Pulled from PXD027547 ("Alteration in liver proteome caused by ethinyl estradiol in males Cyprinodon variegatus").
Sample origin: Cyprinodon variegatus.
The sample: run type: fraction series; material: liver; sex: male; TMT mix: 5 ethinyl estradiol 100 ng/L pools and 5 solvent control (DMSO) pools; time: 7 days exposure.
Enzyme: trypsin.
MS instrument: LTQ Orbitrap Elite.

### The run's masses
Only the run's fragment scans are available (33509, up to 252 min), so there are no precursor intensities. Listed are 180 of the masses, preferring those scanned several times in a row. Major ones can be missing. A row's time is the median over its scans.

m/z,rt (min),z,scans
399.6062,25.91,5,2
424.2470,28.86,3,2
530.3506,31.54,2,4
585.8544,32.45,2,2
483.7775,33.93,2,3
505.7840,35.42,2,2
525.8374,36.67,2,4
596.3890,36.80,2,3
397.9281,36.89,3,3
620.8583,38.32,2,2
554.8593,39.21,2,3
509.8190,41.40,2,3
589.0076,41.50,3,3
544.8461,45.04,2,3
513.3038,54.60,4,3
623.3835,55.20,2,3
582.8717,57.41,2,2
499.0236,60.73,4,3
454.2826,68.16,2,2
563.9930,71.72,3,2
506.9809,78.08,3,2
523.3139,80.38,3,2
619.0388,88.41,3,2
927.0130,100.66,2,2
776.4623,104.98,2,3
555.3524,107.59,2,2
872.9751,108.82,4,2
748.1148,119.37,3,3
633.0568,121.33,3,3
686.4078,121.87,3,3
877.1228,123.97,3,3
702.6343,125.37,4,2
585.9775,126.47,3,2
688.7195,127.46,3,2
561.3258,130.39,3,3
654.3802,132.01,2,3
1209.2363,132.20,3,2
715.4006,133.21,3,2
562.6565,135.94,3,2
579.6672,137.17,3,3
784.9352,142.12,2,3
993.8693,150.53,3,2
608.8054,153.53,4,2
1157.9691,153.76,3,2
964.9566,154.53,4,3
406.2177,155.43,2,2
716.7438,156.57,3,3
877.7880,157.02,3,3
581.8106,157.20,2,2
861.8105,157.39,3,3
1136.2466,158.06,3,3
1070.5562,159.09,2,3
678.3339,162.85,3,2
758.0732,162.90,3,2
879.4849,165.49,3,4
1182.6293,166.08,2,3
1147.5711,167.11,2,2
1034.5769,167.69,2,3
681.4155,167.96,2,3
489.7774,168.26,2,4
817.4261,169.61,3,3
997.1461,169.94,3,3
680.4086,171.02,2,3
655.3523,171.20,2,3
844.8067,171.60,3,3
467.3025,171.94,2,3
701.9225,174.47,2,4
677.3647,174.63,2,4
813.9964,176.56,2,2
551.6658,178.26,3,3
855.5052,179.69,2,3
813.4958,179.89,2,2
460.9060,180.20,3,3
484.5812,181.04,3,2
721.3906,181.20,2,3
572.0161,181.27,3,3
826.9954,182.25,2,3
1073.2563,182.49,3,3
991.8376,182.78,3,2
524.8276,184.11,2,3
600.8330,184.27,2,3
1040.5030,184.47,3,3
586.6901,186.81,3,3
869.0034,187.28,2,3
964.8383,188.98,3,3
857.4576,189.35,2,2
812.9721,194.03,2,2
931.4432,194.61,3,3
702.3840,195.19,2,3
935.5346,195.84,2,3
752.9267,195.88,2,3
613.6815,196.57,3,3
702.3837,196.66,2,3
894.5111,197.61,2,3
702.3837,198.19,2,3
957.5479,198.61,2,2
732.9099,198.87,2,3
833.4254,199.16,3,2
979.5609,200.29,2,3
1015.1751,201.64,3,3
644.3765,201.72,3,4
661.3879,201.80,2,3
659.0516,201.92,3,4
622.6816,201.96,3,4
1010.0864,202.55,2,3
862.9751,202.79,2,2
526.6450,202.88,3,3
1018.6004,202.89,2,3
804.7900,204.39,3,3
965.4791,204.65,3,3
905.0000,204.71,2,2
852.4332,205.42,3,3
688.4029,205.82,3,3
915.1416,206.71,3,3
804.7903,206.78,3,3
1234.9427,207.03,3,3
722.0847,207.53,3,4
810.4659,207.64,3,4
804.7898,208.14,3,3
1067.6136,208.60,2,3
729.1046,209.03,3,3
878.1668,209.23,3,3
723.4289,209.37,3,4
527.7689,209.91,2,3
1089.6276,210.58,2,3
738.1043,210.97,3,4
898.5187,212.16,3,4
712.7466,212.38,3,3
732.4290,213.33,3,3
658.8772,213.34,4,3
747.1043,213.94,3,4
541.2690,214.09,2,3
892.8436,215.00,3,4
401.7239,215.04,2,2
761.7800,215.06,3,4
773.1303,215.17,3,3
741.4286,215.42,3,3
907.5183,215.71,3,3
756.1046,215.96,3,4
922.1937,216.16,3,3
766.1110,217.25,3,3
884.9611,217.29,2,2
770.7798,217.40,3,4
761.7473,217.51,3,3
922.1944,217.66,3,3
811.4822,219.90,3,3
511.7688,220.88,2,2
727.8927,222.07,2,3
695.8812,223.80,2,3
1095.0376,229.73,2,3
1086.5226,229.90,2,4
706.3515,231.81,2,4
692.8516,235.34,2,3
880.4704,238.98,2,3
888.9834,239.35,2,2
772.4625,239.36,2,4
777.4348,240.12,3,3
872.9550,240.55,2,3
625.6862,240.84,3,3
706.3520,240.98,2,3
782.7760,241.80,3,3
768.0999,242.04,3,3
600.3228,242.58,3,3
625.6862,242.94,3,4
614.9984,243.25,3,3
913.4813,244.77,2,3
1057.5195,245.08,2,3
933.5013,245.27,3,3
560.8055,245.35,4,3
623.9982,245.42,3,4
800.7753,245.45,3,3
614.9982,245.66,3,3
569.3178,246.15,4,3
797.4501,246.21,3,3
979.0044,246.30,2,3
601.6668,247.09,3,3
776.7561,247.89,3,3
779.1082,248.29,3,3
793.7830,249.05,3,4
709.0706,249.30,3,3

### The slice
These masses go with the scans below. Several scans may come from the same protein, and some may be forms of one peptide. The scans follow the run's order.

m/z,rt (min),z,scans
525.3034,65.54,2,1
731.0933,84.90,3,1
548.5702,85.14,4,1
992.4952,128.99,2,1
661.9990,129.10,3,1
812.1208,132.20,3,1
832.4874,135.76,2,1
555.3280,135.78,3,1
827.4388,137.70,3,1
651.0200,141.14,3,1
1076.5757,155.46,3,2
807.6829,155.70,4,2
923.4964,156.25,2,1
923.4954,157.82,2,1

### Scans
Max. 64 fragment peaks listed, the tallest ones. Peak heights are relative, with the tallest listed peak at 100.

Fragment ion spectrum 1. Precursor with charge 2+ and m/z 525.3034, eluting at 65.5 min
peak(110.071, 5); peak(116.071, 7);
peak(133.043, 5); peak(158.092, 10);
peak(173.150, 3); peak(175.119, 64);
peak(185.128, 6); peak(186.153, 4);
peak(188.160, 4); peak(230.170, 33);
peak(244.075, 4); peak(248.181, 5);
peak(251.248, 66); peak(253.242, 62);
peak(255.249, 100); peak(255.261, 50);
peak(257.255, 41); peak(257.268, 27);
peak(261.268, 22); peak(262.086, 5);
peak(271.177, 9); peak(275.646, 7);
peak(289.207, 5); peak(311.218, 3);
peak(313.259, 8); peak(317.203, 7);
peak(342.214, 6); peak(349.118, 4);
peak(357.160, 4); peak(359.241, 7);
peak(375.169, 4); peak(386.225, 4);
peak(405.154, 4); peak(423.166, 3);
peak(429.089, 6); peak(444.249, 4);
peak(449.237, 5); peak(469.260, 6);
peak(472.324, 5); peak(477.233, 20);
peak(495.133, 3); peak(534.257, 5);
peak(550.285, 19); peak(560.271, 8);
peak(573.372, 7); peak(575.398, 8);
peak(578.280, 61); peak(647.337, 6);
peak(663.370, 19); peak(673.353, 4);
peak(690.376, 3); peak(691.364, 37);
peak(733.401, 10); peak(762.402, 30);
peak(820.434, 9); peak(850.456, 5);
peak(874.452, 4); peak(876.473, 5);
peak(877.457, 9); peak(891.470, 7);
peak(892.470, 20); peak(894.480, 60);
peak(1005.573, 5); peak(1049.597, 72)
Peak assignments:
175.119 y(1)
359.241 y(3)
472.324 y(4)
573.372 y(5)
733.401 y(6)
317.203 b(1)
477.233 b(2)
578.280 b(3)
691.364 b(4)
762.402 b(5)
158.092 y(1)-NH3
271.177 y(2)-NH3
342.214 y(3)-NH3
560.271 b(3)-H2O
673.353 b(4)-H2O
289.207 a(1)
449.237 a(2)
550.285 a(3)
663.370 a(4)
1049.597 p
357.160 int. C(+57.02)TI-H2O
375.169 int. C(+57.02)TI
133.043 imm C(cam)
230.170 cleaved tag
Peptide call: (+229.16)-SC(+57.02)TIAIR (prob. 0.99)

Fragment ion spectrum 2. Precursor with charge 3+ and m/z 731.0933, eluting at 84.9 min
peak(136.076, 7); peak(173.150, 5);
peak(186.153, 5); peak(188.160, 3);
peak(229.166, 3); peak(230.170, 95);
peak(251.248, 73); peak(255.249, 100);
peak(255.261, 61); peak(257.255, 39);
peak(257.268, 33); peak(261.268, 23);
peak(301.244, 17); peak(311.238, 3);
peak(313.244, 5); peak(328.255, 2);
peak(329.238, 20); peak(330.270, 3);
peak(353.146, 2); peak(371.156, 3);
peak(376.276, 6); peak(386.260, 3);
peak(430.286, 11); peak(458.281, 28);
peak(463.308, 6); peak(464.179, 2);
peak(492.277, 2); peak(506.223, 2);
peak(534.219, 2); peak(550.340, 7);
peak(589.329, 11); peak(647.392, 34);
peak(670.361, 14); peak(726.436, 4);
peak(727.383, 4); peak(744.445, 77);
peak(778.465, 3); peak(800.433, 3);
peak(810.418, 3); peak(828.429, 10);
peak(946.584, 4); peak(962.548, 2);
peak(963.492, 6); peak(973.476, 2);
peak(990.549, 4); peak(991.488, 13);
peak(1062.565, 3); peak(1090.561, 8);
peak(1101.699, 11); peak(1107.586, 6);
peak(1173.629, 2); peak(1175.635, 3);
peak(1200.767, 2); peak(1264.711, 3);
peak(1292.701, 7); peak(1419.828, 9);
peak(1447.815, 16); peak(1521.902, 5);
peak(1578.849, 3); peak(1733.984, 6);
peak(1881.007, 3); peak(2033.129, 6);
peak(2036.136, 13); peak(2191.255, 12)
Peak assignments:
376.276 y(1)
463.308 y(2)
550.340 y(3)
647.392 y(4)
744.445 y(5)
1101.699 y(6)
1200.767 y(7)
1521.902 y(10)
1733.984 y(12)
329.238 b(1)
458.281 b(2)
670.361 b(4)
727.383 b(5)
828.429 b(6)
991.488 b(7)
1090.561 b(8)
1447.815 b(9)
726.436 y(5)-H2O
810.418 b(6)-H2O
973.476 b(7)-H2O
301.244 a(1)
430.286 a(2)
800.433 a(6)
963.492 a(7)
1062.565 a(8)
1419.828 a(9)
2191.255 p
371.156 int. PDGT
534.219 int. PDGTY
136.076 imm Y
230.170 cleaved tag
Peptide call: (+229.16)-VEPDGTYVK(+229.16)PPSSK(+229.16) (prob. 0.99)

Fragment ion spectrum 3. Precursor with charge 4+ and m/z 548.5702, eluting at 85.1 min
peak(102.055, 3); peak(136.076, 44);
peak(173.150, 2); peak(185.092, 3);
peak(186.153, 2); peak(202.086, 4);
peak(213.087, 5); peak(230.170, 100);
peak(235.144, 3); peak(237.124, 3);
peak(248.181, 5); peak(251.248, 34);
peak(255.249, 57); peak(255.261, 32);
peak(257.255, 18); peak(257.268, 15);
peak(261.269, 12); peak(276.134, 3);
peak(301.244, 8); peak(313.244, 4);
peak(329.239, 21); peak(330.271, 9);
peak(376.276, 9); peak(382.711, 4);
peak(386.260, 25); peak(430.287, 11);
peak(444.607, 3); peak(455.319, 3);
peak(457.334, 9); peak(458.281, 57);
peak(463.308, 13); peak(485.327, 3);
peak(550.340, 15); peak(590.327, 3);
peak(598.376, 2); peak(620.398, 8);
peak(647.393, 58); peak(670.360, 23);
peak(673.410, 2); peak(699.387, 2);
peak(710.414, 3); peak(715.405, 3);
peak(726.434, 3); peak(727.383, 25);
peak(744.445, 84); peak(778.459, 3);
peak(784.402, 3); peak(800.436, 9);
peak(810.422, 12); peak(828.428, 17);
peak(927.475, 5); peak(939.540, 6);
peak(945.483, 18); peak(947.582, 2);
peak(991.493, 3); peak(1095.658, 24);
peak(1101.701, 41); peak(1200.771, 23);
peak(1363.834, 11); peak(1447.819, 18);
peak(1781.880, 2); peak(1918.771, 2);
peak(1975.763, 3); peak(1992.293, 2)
The same neutral mass as scan 2, at another charge and at about the same time. Recurring here: scan 2's b(9), y(1), y(2), y(3), y(4), y(5), y(6) and y(7).
Peak assignments:
376.276 y(1)
463.308 y(2)
550.340 y(3)
647.393 y(4)
744.445 y(5)
1101.701 y(6)
1200.771 y(7)
1363.834 y(8)
329.239 b(1)
458.281 b(2)
670.360 b(4)
727.383 b(5)
828.428 b(6)
991.493 b(7)
1447.819 b(9)
726.434 y(5)-H2O
673.410 y(8)-H2O++
810.422 b(6)-H2O
715.405 b(9)-H2O++
301.244 a(1)
430.287 a(2)
699.387 a(5)
800.436 a(6)
185.092 int. PS
213.087 int. PD
455.319 int. K(+229.16)P
457.334 int. VK(+229.16)
620.398 int. YVK(+229.16)
102.055 imm E
136.076 imm Y
230.170 cleaved tag
Peptide call: (+229.16)-VEPDGTYVK(+229.16)PPSSK(+229.16) (prob. 0.99)

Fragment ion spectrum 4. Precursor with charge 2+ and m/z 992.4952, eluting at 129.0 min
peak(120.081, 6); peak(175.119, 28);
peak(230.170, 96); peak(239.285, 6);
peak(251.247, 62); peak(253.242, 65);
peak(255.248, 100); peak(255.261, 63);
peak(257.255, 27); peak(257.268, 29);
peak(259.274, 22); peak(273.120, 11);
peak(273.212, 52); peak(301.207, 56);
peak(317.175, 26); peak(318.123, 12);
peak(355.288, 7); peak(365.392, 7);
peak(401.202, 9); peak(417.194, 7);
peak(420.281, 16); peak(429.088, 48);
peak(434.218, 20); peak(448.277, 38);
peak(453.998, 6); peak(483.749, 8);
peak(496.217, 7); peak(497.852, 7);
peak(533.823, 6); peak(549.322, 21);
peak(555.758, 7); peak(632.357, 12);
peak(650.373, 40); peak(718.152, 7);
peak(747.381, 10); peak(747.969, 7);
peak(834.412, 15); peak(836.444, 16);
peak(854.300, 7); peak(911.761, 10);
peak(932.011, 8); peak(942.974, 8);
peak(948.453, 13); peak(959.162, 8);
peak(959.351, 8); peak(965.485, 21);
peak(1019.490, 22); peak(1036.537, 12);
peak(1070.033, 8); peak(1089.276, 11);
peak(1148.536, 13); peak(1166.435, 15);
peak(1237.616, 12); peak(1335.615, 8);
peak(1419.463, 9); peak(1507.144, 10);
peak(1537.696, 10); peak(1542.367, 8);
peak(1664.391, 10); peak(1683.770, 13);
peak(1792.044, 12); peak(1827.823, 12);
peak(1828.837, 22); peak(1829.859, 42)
Peak assignments:
175.119 y(1)
434.218 y(3)
747.381 y(6)
834.412 y(7)
948.453 y(8)
1019.490 y(9)
1148.536 y(10)
1683.770 y(14)
301.207 b(1)
448.277 b(2)
549.322 b(3)
650.373 b(4)
836.444 b(5)
965.485 b(6)
1036.537 b(7)
1237.616 b(9)
318.123 y(2)-NH3
417.194 y(3)-NH3
632.357 b(4)-H2O
273.212 a(1)
420.281 a(2)
273.120 int. ANS
401.202 int. SAIE
120.081 imm F
230.170 cleaved tag
Peptide call: (+229.16)-AFTTWEANSAIEVC(+57.02)R (prob. 0.99)

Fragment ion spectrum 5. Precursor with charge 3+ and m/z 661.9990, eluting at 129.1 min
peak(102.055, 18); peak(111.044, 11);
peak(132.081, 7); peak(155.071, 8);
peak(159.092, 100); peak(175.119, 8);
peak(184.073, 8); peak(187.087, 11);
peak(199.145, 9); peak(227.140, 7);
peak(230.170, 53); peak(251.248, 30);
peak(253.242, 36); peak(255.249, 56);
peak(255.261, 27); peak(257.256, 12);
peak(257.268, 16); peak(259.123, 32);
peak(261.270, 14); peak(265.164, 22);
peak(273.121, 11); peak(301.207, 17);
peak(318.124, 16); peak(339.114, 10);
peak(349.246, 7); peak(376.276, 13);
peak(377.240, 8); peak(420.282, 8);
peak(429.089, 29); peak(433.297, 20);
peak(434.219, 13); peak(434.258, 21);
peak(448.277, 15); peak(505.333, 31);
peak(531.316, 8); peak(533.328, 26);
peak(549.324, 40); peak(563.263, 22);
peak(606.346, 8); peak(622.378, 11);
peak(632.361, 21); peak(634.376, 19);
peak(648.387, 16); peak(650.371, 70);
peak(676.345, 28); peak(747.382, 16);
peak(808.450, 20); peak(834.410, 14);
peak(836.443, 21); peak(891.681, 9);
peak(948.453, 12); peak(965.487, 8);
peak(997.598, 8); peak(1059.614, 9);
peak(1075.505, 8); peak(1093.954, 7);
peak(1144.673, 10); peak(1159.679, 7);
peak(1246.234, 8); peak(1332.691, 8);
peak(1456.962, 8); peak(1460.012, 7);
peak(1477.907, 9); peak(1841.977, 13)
The same neutral mass as scan 4, at another charge and at about the same time. Recurring here: that scan's b(4), b(5), b(6), y(1), y(3), y(6), y(7) and y(8).
Peak assignments:
175.119 y(1)
434.219 y(3)
563.263 y(4)
676.345 y(5)
747.382 y(6)
834.410 y(7)
948.453 y(8)
301.207 b(1)
448.277 b(2)
549.324 b(3)
650.371 b(4)
836.443 b(5)
965.487 b(6)
318.124 y(2)-NH3
531.316 b(3)-H2O
632.361 b(4)-H2O
420.282 a(2)
622.378 a(4)
808.450 a(5)
273.121 int. ANS
102.055 imm E
159.092 imm W
230.170 cleaved tag
Peptide call: (+229.16)-AFTTWEANSAIEVC(+57.02)R (prob. 0.99)

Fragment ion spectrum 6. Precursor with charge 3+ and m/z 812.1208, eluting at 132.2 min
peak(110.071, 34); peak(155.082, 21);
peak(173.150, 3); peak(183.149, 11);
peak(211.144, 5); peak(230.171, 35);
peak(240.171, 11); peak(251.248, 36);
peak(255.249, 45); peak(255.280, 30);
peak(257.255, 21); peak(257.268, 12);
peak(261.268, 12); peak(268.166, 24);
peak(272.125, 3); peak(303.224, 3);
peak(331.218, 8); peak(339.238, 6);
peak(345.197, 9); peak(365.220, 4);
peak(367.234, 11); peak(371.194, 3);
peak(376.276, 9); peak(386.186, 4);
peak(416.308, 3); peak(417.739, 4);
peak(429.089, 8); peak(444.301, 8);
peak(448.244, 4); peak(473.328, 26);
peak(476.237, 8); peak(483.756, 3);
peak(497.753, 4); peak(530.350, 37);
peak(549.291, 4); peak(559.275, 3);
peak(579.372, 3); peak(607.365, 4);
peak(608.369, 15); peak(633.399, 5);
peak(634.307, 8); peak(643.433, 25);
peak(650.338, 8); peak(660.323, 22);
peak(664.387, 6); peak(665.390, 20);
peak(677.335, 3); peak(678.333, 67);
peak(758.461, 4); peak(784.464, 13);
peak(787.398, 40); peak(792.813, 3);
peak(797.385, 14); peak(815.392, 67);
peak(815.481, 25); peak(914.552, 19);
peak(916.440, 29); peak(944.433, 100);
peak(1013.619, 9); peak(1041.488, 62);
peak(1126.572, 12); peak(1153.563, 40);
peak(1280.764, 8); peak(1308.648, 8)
Peak assignments:
376.276 y(1)
473.328 y(2)
530.350 y(3)
643.433 y(4)
758.461 y(5)
815.481 y(6)
914.552 y(7)
1013.619 y(8)
345.197 b(1)
476.237 b(2)
678.333 b(4)
815.392 b(5)
944.433 b(6)
1041.488 b(7)
1308.648 b(10)
559.275 b(3)-H2O
660.323 b(4)-H2O
797.385 b(5)-H2O
448.244 a(2)
549.291 a(3)
650.338 a(4)
787.398 a(5)
916.440 a(6)
155.082 int. PG
183.149 int. PL-CO
211.144 int. PL
268.166 int. LPG
272.125 int. VGD
365.220 int. PLPG
367.234 int. PGIV
371.194 int. VVGD
110.071 imm H
230.171 cleaved tag
Peptide call: (+229.16)-DMTTHEPLPGIVVGDIGPK(+229.16) (prob. 0.99)

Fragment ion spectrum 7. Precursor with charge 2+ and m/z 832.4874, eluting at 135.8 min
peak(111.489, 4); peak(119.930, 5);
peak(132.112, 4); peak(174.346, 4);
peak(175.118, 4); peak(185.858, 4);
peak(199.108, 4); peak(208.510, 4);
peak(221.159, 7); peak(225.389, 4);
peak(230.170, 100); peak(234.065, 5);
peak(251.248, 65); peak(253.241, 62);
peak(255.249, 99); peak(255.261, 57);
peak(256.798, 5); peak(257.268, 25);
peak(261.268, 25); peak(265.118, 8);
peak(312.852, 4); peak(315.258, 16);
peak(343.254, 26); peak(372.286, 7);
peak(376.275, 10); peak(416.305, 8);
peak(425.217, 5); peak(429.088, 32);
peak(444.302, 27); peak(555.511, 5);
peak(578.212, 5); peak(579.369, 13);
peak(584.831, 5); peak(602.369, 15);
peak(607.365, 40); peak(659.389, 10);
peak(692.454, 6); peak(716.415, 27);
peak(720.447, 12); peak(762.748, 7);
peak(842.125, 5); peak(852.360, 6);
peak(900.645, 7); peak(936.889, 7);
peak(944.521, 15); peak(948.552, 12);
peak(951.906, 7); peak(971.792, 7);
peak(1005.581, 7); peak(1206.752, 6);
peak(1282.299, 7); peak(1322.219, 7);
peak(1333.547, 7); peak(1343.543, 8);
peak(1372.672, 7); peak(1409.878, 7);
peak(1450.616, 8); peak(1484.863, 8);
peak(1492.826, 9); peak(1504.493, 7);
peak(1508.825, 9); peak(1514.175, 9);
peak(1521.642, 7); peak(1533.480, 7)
Peak assignments:
376.275 y(1)
602.369 y(3)
659.389 y(4)
716.415 y(5)
944.521 y(7)
343.254 b(1)
444.302 b(2)
607.365 b(3)
720.447 b(4)
948.552 b(6)
1005.581 b(7)
315.258 a(1)
416.305 a(2)
579.369 a(3)
692.454 a(4)
230.170 cleaved tag
Peptide call: (+229.16)-LTYILDGGPEK(+229.16) (prob. 0.99)

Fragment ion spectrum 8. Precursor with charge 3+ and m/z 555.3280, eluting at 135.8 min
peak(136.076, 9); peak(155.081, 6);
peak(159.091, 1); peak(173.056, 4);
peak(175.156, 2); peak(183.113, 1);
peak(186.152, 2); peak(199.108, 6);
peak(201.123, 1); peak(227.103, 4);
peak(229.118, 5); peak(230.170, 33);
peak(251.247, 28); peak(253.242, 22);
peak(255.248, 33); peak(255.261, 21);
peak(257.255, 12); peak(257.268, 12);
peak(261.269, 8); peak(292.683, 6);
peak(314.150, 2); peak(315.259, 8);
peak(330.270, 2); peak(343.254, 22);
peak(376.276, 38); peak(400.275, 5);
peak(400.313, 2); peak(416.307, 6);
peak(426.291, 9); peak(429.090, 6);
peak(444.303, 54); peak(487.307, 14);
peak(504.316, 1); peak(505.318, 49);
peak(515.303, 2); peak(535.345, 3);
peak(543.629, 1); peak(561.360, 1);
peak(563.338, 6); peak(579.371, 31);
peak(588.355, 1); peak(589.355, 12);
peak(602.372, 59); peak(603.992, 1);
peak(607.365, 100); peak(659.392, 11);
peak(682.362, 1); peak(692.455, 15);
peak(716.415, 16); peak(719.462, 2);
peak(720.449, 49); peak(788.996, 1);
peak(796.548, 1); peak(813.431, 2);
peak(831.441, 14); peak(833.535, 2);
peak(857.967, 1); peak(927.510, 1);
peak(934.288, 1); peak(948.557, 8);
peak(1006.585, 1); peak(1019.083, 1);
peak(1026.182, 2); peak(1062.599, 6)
The same neutral mass as scan 7, at another charge and at about the same time. The peaks in common include that scan's b(2), b(3), b(4), b(6), y(1), y(3), y(4) and y(5).
Peak assignments:
376.276 y(1)
505.318 y(2)
602.372 y(3)
659.392 y(4)
716.415 y(5)
831.441 y(6)
343.254 b(1)
444.303 b(2)
607.365 b(3)
720.449 b(4)
833.535 b(5)
948.557 b(6)
1062.599 b(8)
487.307 y(2)-H2O
292.683 y(3)-H2O++
813.431 y(6)-H2O
426.291 b(2)-H2O
589.355 b(3)-H2O
315.259 a(1)
416.307 a(2)
579.371 a(3)
692.455 a(4)
155.081 int. GP
173.056 int. DG
199.108 int. PE-CO
201.123 int. LD-CO
227.103 int. PE
229.118 int. LD
136.076 imm Y
230.170 cleaved tag
Peptide call: (+229.16)-LTYILDGGPEK(+229.16) (prob. 0.99)

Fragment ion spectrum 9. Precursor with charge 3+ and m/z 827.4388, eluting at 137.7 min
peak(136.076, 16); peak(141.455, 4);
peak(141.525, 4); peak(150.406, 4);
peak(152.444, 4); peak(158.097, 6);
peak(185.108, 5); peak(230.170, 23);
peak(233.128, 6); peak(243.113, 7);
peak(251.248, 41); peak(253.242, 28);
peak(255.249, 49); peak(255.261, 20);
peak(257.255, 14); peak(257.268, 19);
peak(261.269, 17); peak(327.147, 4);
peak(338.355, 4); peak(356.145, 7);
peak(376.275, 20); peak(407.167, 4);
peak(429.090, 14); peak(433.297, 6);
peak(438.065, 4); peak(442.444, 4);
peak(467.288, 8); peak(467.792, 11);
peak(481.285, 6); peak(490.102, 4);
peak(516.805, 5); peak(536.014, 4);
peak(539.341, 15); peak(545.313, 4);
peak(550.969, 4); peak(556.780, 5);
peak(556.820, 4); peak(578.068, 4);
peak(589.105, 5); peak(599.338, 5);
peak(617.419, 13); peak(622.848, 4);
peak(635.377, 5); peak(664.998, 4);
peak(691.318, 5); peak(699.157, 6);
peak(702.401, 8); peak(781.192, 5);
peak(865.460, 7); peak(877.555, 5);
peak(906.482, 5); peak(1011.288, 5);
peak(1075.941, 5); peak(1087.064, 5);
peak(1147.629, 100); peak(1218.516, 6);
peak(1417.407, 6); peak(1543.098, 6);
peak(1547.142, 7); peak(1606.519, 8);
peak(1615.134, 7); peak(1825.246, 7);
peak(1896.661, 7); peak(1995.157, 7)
Peak assignments:
376.275 y(1)
539.341 y(2)
702.401 y(3)
865.460 y(4)
481.285 b(6)++
516.805 b(7)++
1147.629 b(8)
622.848 b(9)++
356.145 int. PEE
136.076 imm Y
230.170 cleaved tag
Peptide call: (+229.16)-LREYGIADPEEIYYYK(+229.16) (prob. 0.90)

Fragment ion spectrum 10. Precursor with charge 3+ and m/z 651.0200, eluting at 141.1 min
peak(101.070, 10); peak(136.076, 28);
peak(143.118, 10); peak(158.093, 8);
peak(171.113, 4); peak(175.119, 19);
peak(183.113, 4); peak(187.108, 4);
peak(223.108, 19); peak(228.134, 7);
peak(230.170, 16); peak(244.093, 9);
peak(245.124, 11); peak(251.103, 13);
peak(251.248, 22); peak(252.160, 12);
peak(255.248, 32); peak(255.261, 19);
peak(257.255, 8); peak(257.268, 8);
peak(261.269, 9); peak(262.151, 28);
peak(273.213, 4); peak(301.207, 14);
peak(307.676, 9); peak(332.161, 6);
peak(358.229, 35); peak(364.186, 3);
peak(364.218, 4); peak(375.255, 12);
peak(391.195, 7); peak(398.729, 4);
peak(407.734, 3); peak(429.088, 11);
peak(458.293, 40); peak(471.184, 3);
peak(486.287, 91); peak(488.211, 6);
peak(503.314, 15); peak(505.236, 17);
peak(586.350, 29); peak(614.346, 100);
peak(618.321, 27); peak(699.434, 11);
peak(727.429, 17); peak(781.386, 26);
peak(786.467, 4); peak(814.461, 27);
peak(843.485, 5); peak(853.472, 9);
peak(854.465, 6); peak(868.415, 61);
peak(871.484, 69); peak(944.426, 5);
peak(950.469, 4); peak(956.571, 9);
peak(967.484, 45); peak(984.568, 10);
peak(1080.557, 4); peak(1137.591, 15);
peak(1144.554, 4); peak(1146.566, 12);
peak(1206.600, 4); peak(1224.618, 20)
Peak assignments:
175.119 y(1)
262.151 y(2)
391.195 y(3)
505.236 y(4)
618.321 y(5)
781.386 y(6)
868.415 y(7)
967.484 y(8)
1137.591 y(10)
1224.618 y(11)
301.207 b(1)
358.229 b(2)
486.287 b(3)
614.346 b(4)
727.429 b(5)
814.461 b(6)
871.484 b(7)
984.568 b(8)
158.093 y(1)-NH3
245.124 y(2)-NH3
488.211 y(4)-NH3
853.472 b(7)-H2O
854.465 b(7)-NH3
273.213 a(1)
458.293 a(3)
586.350 a(4)
699.434 a(5)
786.467 a(6)
843.485 a(7)
956.571 a(8)
143.118 int. GI-CO
171.113 int. GI
187.108 int. VS
223.108 int. SY-CO
228.134 int. LN
244.093 int. NE
251.103 int. SY
364.186 int. SYL
101.070 imm Q
136.076 imm Y
230.170 cleaved tag
Peptide call: (+229.16)-AGQQLSGIVSYLNESR (prob. 0.99)

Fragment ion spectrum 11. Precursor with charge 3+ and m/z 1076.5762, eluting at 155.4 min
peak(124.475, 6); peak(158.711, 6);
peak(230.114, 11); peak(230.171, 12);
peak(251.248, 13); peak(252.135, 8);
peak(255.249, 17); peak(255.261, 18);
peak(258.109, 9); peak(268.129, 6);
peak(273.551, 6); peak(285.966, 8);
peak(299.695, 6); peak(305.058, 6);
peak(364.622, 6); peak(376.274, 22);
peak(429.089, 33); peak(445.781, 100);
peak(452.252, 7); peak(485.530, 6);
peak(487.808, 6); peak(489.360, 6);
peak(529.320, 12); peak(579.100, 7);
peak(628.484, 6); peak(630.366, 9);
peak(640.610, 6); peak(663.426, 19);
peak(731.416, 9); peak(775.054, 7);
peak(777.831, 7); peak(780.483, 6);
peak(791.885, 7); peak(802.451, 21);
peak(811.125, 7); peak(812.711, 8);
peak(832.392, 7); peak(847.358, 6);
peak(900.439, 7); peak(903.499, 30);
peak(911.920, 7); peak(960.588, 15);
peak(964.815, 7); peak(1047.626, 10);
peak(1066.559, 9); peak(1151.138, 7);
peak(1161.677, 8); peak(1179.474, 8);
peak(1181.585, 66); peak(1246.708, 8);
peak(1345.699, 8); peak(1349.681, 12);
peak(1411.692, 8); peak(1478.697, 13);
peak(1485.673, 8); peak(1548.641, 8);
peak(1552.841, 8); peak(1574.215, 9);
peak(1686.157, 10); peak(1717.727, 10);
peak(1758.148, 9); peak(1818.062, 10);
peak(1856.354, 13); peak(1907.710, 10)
Peak assignments:
376.274 y(1)
489.360 y(2)
663.426 y(4)
960.588 y(7)
1047.626 y(8)
1161.677 y(9)
529.320 b(3)
630.366 b(4)
731.416 b(5)
802.451 b(6)
903.499 b(7)
1066.559 b(8)
1181.585 b(9)
1349.681 b(11)
230.171 cleaved tag
Peptide call: (+229.16)-GLETTATYDPATQEFVLNSPTVSSIK(+229.16) (prob. 0.99)

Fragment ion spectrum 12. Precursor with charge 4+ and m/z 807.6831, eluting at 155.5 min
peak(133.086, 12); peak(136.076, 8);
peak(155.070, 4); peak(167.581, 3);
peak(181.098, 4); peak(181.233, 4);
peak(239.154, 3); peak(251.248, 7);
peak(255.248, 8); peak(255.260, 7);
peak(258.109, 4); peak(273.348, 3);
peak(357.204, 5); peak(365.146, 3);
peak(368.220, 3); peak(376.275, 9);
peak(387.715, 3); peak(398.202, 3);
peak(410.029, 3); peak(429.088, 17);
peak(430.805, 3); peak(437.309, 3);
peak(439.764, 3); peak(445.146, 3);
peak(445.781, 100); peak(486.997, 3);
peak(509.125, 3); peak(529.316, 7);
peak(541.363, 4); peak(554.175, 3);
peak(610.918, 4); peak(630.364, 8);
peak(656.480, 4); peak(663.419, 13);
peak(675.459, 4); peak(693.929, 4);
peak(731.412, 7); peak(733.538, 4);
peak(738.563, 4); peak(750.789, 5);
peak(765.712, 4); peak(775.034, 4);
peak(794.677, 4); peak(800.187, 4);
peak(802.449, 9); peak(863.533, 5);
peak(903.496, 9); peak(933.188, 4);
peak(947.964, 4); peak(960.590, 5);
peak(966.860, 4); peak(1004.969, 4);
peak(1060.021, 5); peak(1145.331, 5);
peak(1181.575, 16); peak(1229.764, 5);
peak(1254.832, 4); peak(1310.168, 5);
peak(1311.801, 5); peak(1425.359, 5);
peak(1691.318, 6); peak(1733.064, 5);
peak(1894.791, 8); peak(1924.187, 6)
Same neutral mass as scan 11, at another charge and at about the same time. Shared peaks include that scan's b(4), b(5), b(6), b(7), b(9), y(1), y(4) and y(7).
Peak assignments:
376.275 y(1)
663.419 y(4)
863.533 y(6)
960.590 y(7)
529.316 b(3)
630.364 b(4)
731.412 b(5)
802.449 b(6)
903.496 b(7)
1181.575 b(9)
398.202 int. PATQ
136.076 imm Y
Peptide call: (+229.16)-GLETTATYDPATQEFVLNSPTVSSIK(+229.16) (prob. 0.90)

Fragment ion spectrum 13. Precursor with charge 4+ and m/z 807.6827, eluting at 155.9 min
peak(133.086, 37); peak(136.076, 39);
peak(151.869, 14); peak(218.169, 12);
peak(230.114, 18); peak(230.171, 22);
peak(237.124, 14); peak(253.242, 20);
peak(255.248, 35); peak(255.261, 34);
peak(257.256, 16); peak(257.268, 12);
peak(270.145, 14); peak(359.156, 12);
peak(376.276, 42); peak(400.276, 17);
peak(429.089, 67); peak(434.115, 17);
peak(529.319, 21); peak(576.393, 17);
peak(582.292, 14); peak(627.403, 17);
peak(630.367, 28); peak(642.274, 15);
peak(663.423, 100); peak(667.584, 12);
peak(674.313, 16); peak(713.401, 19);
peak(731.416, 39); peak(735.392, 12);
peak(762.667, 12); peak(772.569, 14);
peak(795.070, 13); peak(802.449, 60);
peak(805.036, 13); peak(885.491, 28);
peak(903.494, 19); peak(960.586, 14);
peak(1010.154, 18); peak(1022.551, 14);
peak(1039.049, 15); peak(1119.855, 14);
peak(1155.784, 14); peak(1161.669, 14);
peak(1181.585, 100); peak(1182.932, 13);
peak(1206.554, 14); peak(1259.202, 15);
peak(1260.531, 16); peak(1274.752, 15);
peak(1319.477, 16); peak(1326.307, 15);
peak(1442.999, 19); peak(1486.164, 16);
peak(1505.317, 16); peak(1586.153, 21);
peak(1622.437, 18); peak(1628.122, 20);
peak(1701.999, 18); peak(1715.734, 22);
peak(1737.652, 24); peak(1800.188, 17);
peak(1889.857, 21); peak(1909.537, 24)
Same precursor as scan 12 and at about the same time. Shared peaks include that scan's b(4), b(5), b(6), b(7), b(9), y(1), y(4) and y(7).
Peak assignments:
376.276 y(1)
576.393 y(3)
663.423 y(4)
960.586 y(7)
1161.669 y(9)
1274.752 y(10)
400.276 b(2)
529.319 b(3)
630.367 b(4)
731.416 b(5)
802.449 b(6)
903.494 b(7)
1181.585 b(9)
713.401 b(5)-H2O
885.491 b(7)-H2O
270.145 int. PAT
359.156 int. TQE
674.313 int. PATQEF
136.076 imm Y
230.171 cleaved tag
Peptide call: (+229.16)-GLETTATYDPATQEFVLNSPTVSSIK(+229.16) (prob. 0.99)

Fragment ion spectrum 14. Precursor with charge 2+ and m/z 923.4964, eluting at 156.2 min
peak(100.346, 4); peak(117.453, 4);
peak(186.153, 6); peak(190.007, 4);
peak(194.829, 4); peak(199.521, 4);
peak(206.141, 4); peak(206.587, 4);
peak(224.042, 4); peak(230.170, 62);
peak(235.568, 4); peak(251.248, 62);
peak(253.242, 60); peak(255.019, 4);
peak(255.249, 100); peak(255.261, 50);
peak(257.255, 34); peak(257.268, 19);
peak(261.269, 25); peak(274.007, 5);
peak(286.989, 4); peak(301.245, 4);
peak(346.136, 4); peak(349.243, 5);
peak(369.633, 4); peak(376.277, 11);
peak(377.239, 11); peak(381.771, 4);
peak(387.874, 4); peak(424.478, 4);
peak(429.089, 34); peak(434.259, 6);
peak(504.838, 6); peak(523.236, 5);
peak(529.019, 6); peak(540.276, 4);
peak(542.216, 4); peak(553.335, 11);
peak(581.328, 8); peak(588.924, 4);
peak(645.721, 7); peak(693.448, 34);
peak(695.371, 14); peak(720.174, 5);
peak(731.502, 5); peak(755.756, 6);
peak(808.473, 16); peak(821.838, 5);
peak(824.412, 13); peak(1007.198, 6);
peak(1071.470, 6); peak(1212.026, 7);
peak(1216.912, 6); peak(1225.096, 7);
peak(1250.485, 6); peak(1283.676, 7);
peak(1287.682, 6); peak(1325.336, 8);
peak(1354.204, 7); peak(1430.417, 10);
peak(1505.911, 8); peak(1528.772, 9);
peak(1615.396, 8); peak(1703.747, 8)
Peak assignments:
376.277 y(1)
693.448 y(4)
808.473 y(5)
377.239 b(1)
434.259 b(2)
581.328 b(3)
695.371 b(4)
824.412 b(5)
349.243 a(1)
553.335 a(3)
230.170 cleaved tag
Peptide call: (+229.16)-FGFNEVDN(+0.98)GFLK(+229.16) (prob. 0.60)

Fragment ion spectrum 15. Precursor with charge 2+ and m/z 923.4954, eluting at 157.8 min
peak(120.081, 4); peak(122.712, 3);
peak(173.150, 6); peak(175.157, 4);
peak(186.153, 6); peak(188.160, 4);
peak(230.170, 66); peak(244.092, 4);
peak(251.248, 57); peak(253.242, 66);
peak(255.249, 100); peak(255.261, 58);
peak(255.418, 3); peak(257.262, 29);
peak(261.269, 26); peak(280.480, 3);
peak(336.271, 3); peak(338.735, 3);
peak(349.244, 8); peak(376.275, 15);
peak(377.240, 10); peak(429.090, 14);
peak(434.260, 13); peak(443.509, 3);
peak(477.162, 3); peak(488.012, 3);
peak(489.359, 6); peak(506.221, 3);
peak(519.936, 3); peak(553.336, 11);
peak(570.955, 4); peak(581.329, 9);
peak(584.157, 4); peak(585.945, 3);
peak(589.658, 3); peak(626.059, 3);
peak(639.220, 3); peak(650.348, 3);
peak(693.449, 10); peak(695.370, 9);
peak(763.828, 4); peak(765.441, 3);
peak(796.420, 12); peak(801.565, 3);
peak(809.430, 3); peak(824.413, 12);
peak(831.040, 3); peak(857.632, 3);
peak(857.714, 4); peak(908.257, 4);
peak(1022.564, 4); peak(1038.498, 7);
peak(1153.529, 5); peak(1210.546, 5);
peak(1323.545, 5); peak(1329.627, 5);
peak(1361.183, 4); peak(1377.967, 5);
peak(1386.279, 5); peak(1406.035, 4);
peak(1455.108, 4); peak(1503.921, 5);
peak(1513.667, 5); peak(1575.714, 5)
Peak assignments:
376.275 y(1)
489.359 y(2)
693.449 y(4)
1022.564 y(7)
377.240 b(1)
434.260 b(2)
581.329 b(3)
695.370 b(4)
824.413 b(5)
1038.498 b(7)
1153.529 b(8)
1210.546 b(9)
349.244 a(1)
553.336 a(3)
796.420 a(5)
120.081 imm F
230.170 cleaved tag
Peptide call: (+229.16)-FGFNEVDN(+0.98)GFLK(+229.16) (prob. 0.99)

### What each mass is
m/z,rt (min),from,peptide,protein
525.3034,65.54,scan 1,(+229.16)-SC(+57.02)TIAIR,Acyl-coenzyme A oxidase (A0A3Q2D1G6)
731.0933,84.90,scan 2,(+229.16)-VEPDGTYVK(+229.16)PPSSK(+229.16),Acyl-coenzyme A oxidase (A0A3Q2D1G6)
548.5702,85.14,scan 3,(+229.16)-VEPDGTYVK(+229.16)PPSSK(+229.16),Acyl-coenzyme A oxidase (A0A3Q2D1G6)
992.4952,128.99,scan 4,(+229.16)-AFTTWEANSAIEVC(+57.02)R,Acyl-coenzyme A oxidase (A0A3Q2D1G6)
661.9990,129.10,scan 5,(+229.16)-AFTTWEANSAIEVC(+57.02)R,Acyl-coenzyme A oxidase (A0A3Q2D1G6)
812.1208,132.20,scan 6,(+229.16)-DMTTHEPLPGIVVGDIGPK(+229.16),Acyl-coenzyme A oxidase (A0A3Q2D1G6)
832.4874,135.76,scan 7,(+229.16)-LTYILDGGPEK(+229.16),Acyl-coenzyme A oxidase (A0A3Q2D1G6)
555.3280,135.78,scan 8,(+229.16)-LTYILDGGPEK(+229.16),Acyl-coenzyme A oxidase (A0A3Q2D1G6)
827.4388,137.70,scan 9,(+229.16)-LREYGIADPEEIYYYK(+229.16),Acyl-coenzyme A oxidase (A0A3Q2D1G6)
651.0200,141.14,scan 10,(+229.16)-AGQQLSGIVSYLNESR,Acyl-coenzyme A oxidase (A0A3Q2D1G6)
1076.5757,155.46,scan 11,(+229.16)-GLETTATYDPATQEFVLNSPTVSSIK(+229.16),Acyl-coenzyme A oxidase (A0A3Q2D1G6)
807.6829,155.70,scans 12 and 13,(+229.16)-GLETTATYDPATQEFVLNSPTVSSIK(+229.16),Acyl-coenzyme A oxidase (A0A3Q2D1G6)
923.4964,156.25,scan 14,(+229.16)-FGFNEVDN(+0.98)GFLK(+229.16) (uncertain),"Acyl-coenzyme A oxidase (A0A3Q2D1G6), if the peptide is right"
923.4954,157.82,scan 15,(+229.16)-FGFNEVDN(+0.98)GFLK(+229.16),Acyl-coenzyme A oxidase (A0A3Q2D1G6)

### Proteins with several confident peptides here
- Scans 1, 2, 3, 4, 5, 6, 7, 8, 9, 10, 11, 12, 13 and 15: 9 peptides of Acyl-coenzyme A oxidase (A0A3Q2D1G6). These scans cover residues 19-29, 74-89, 149-174, 211-241, 259-272, 296-302, 379-393 and 444-459 of its 661 residues. Scan 14 may belong here too.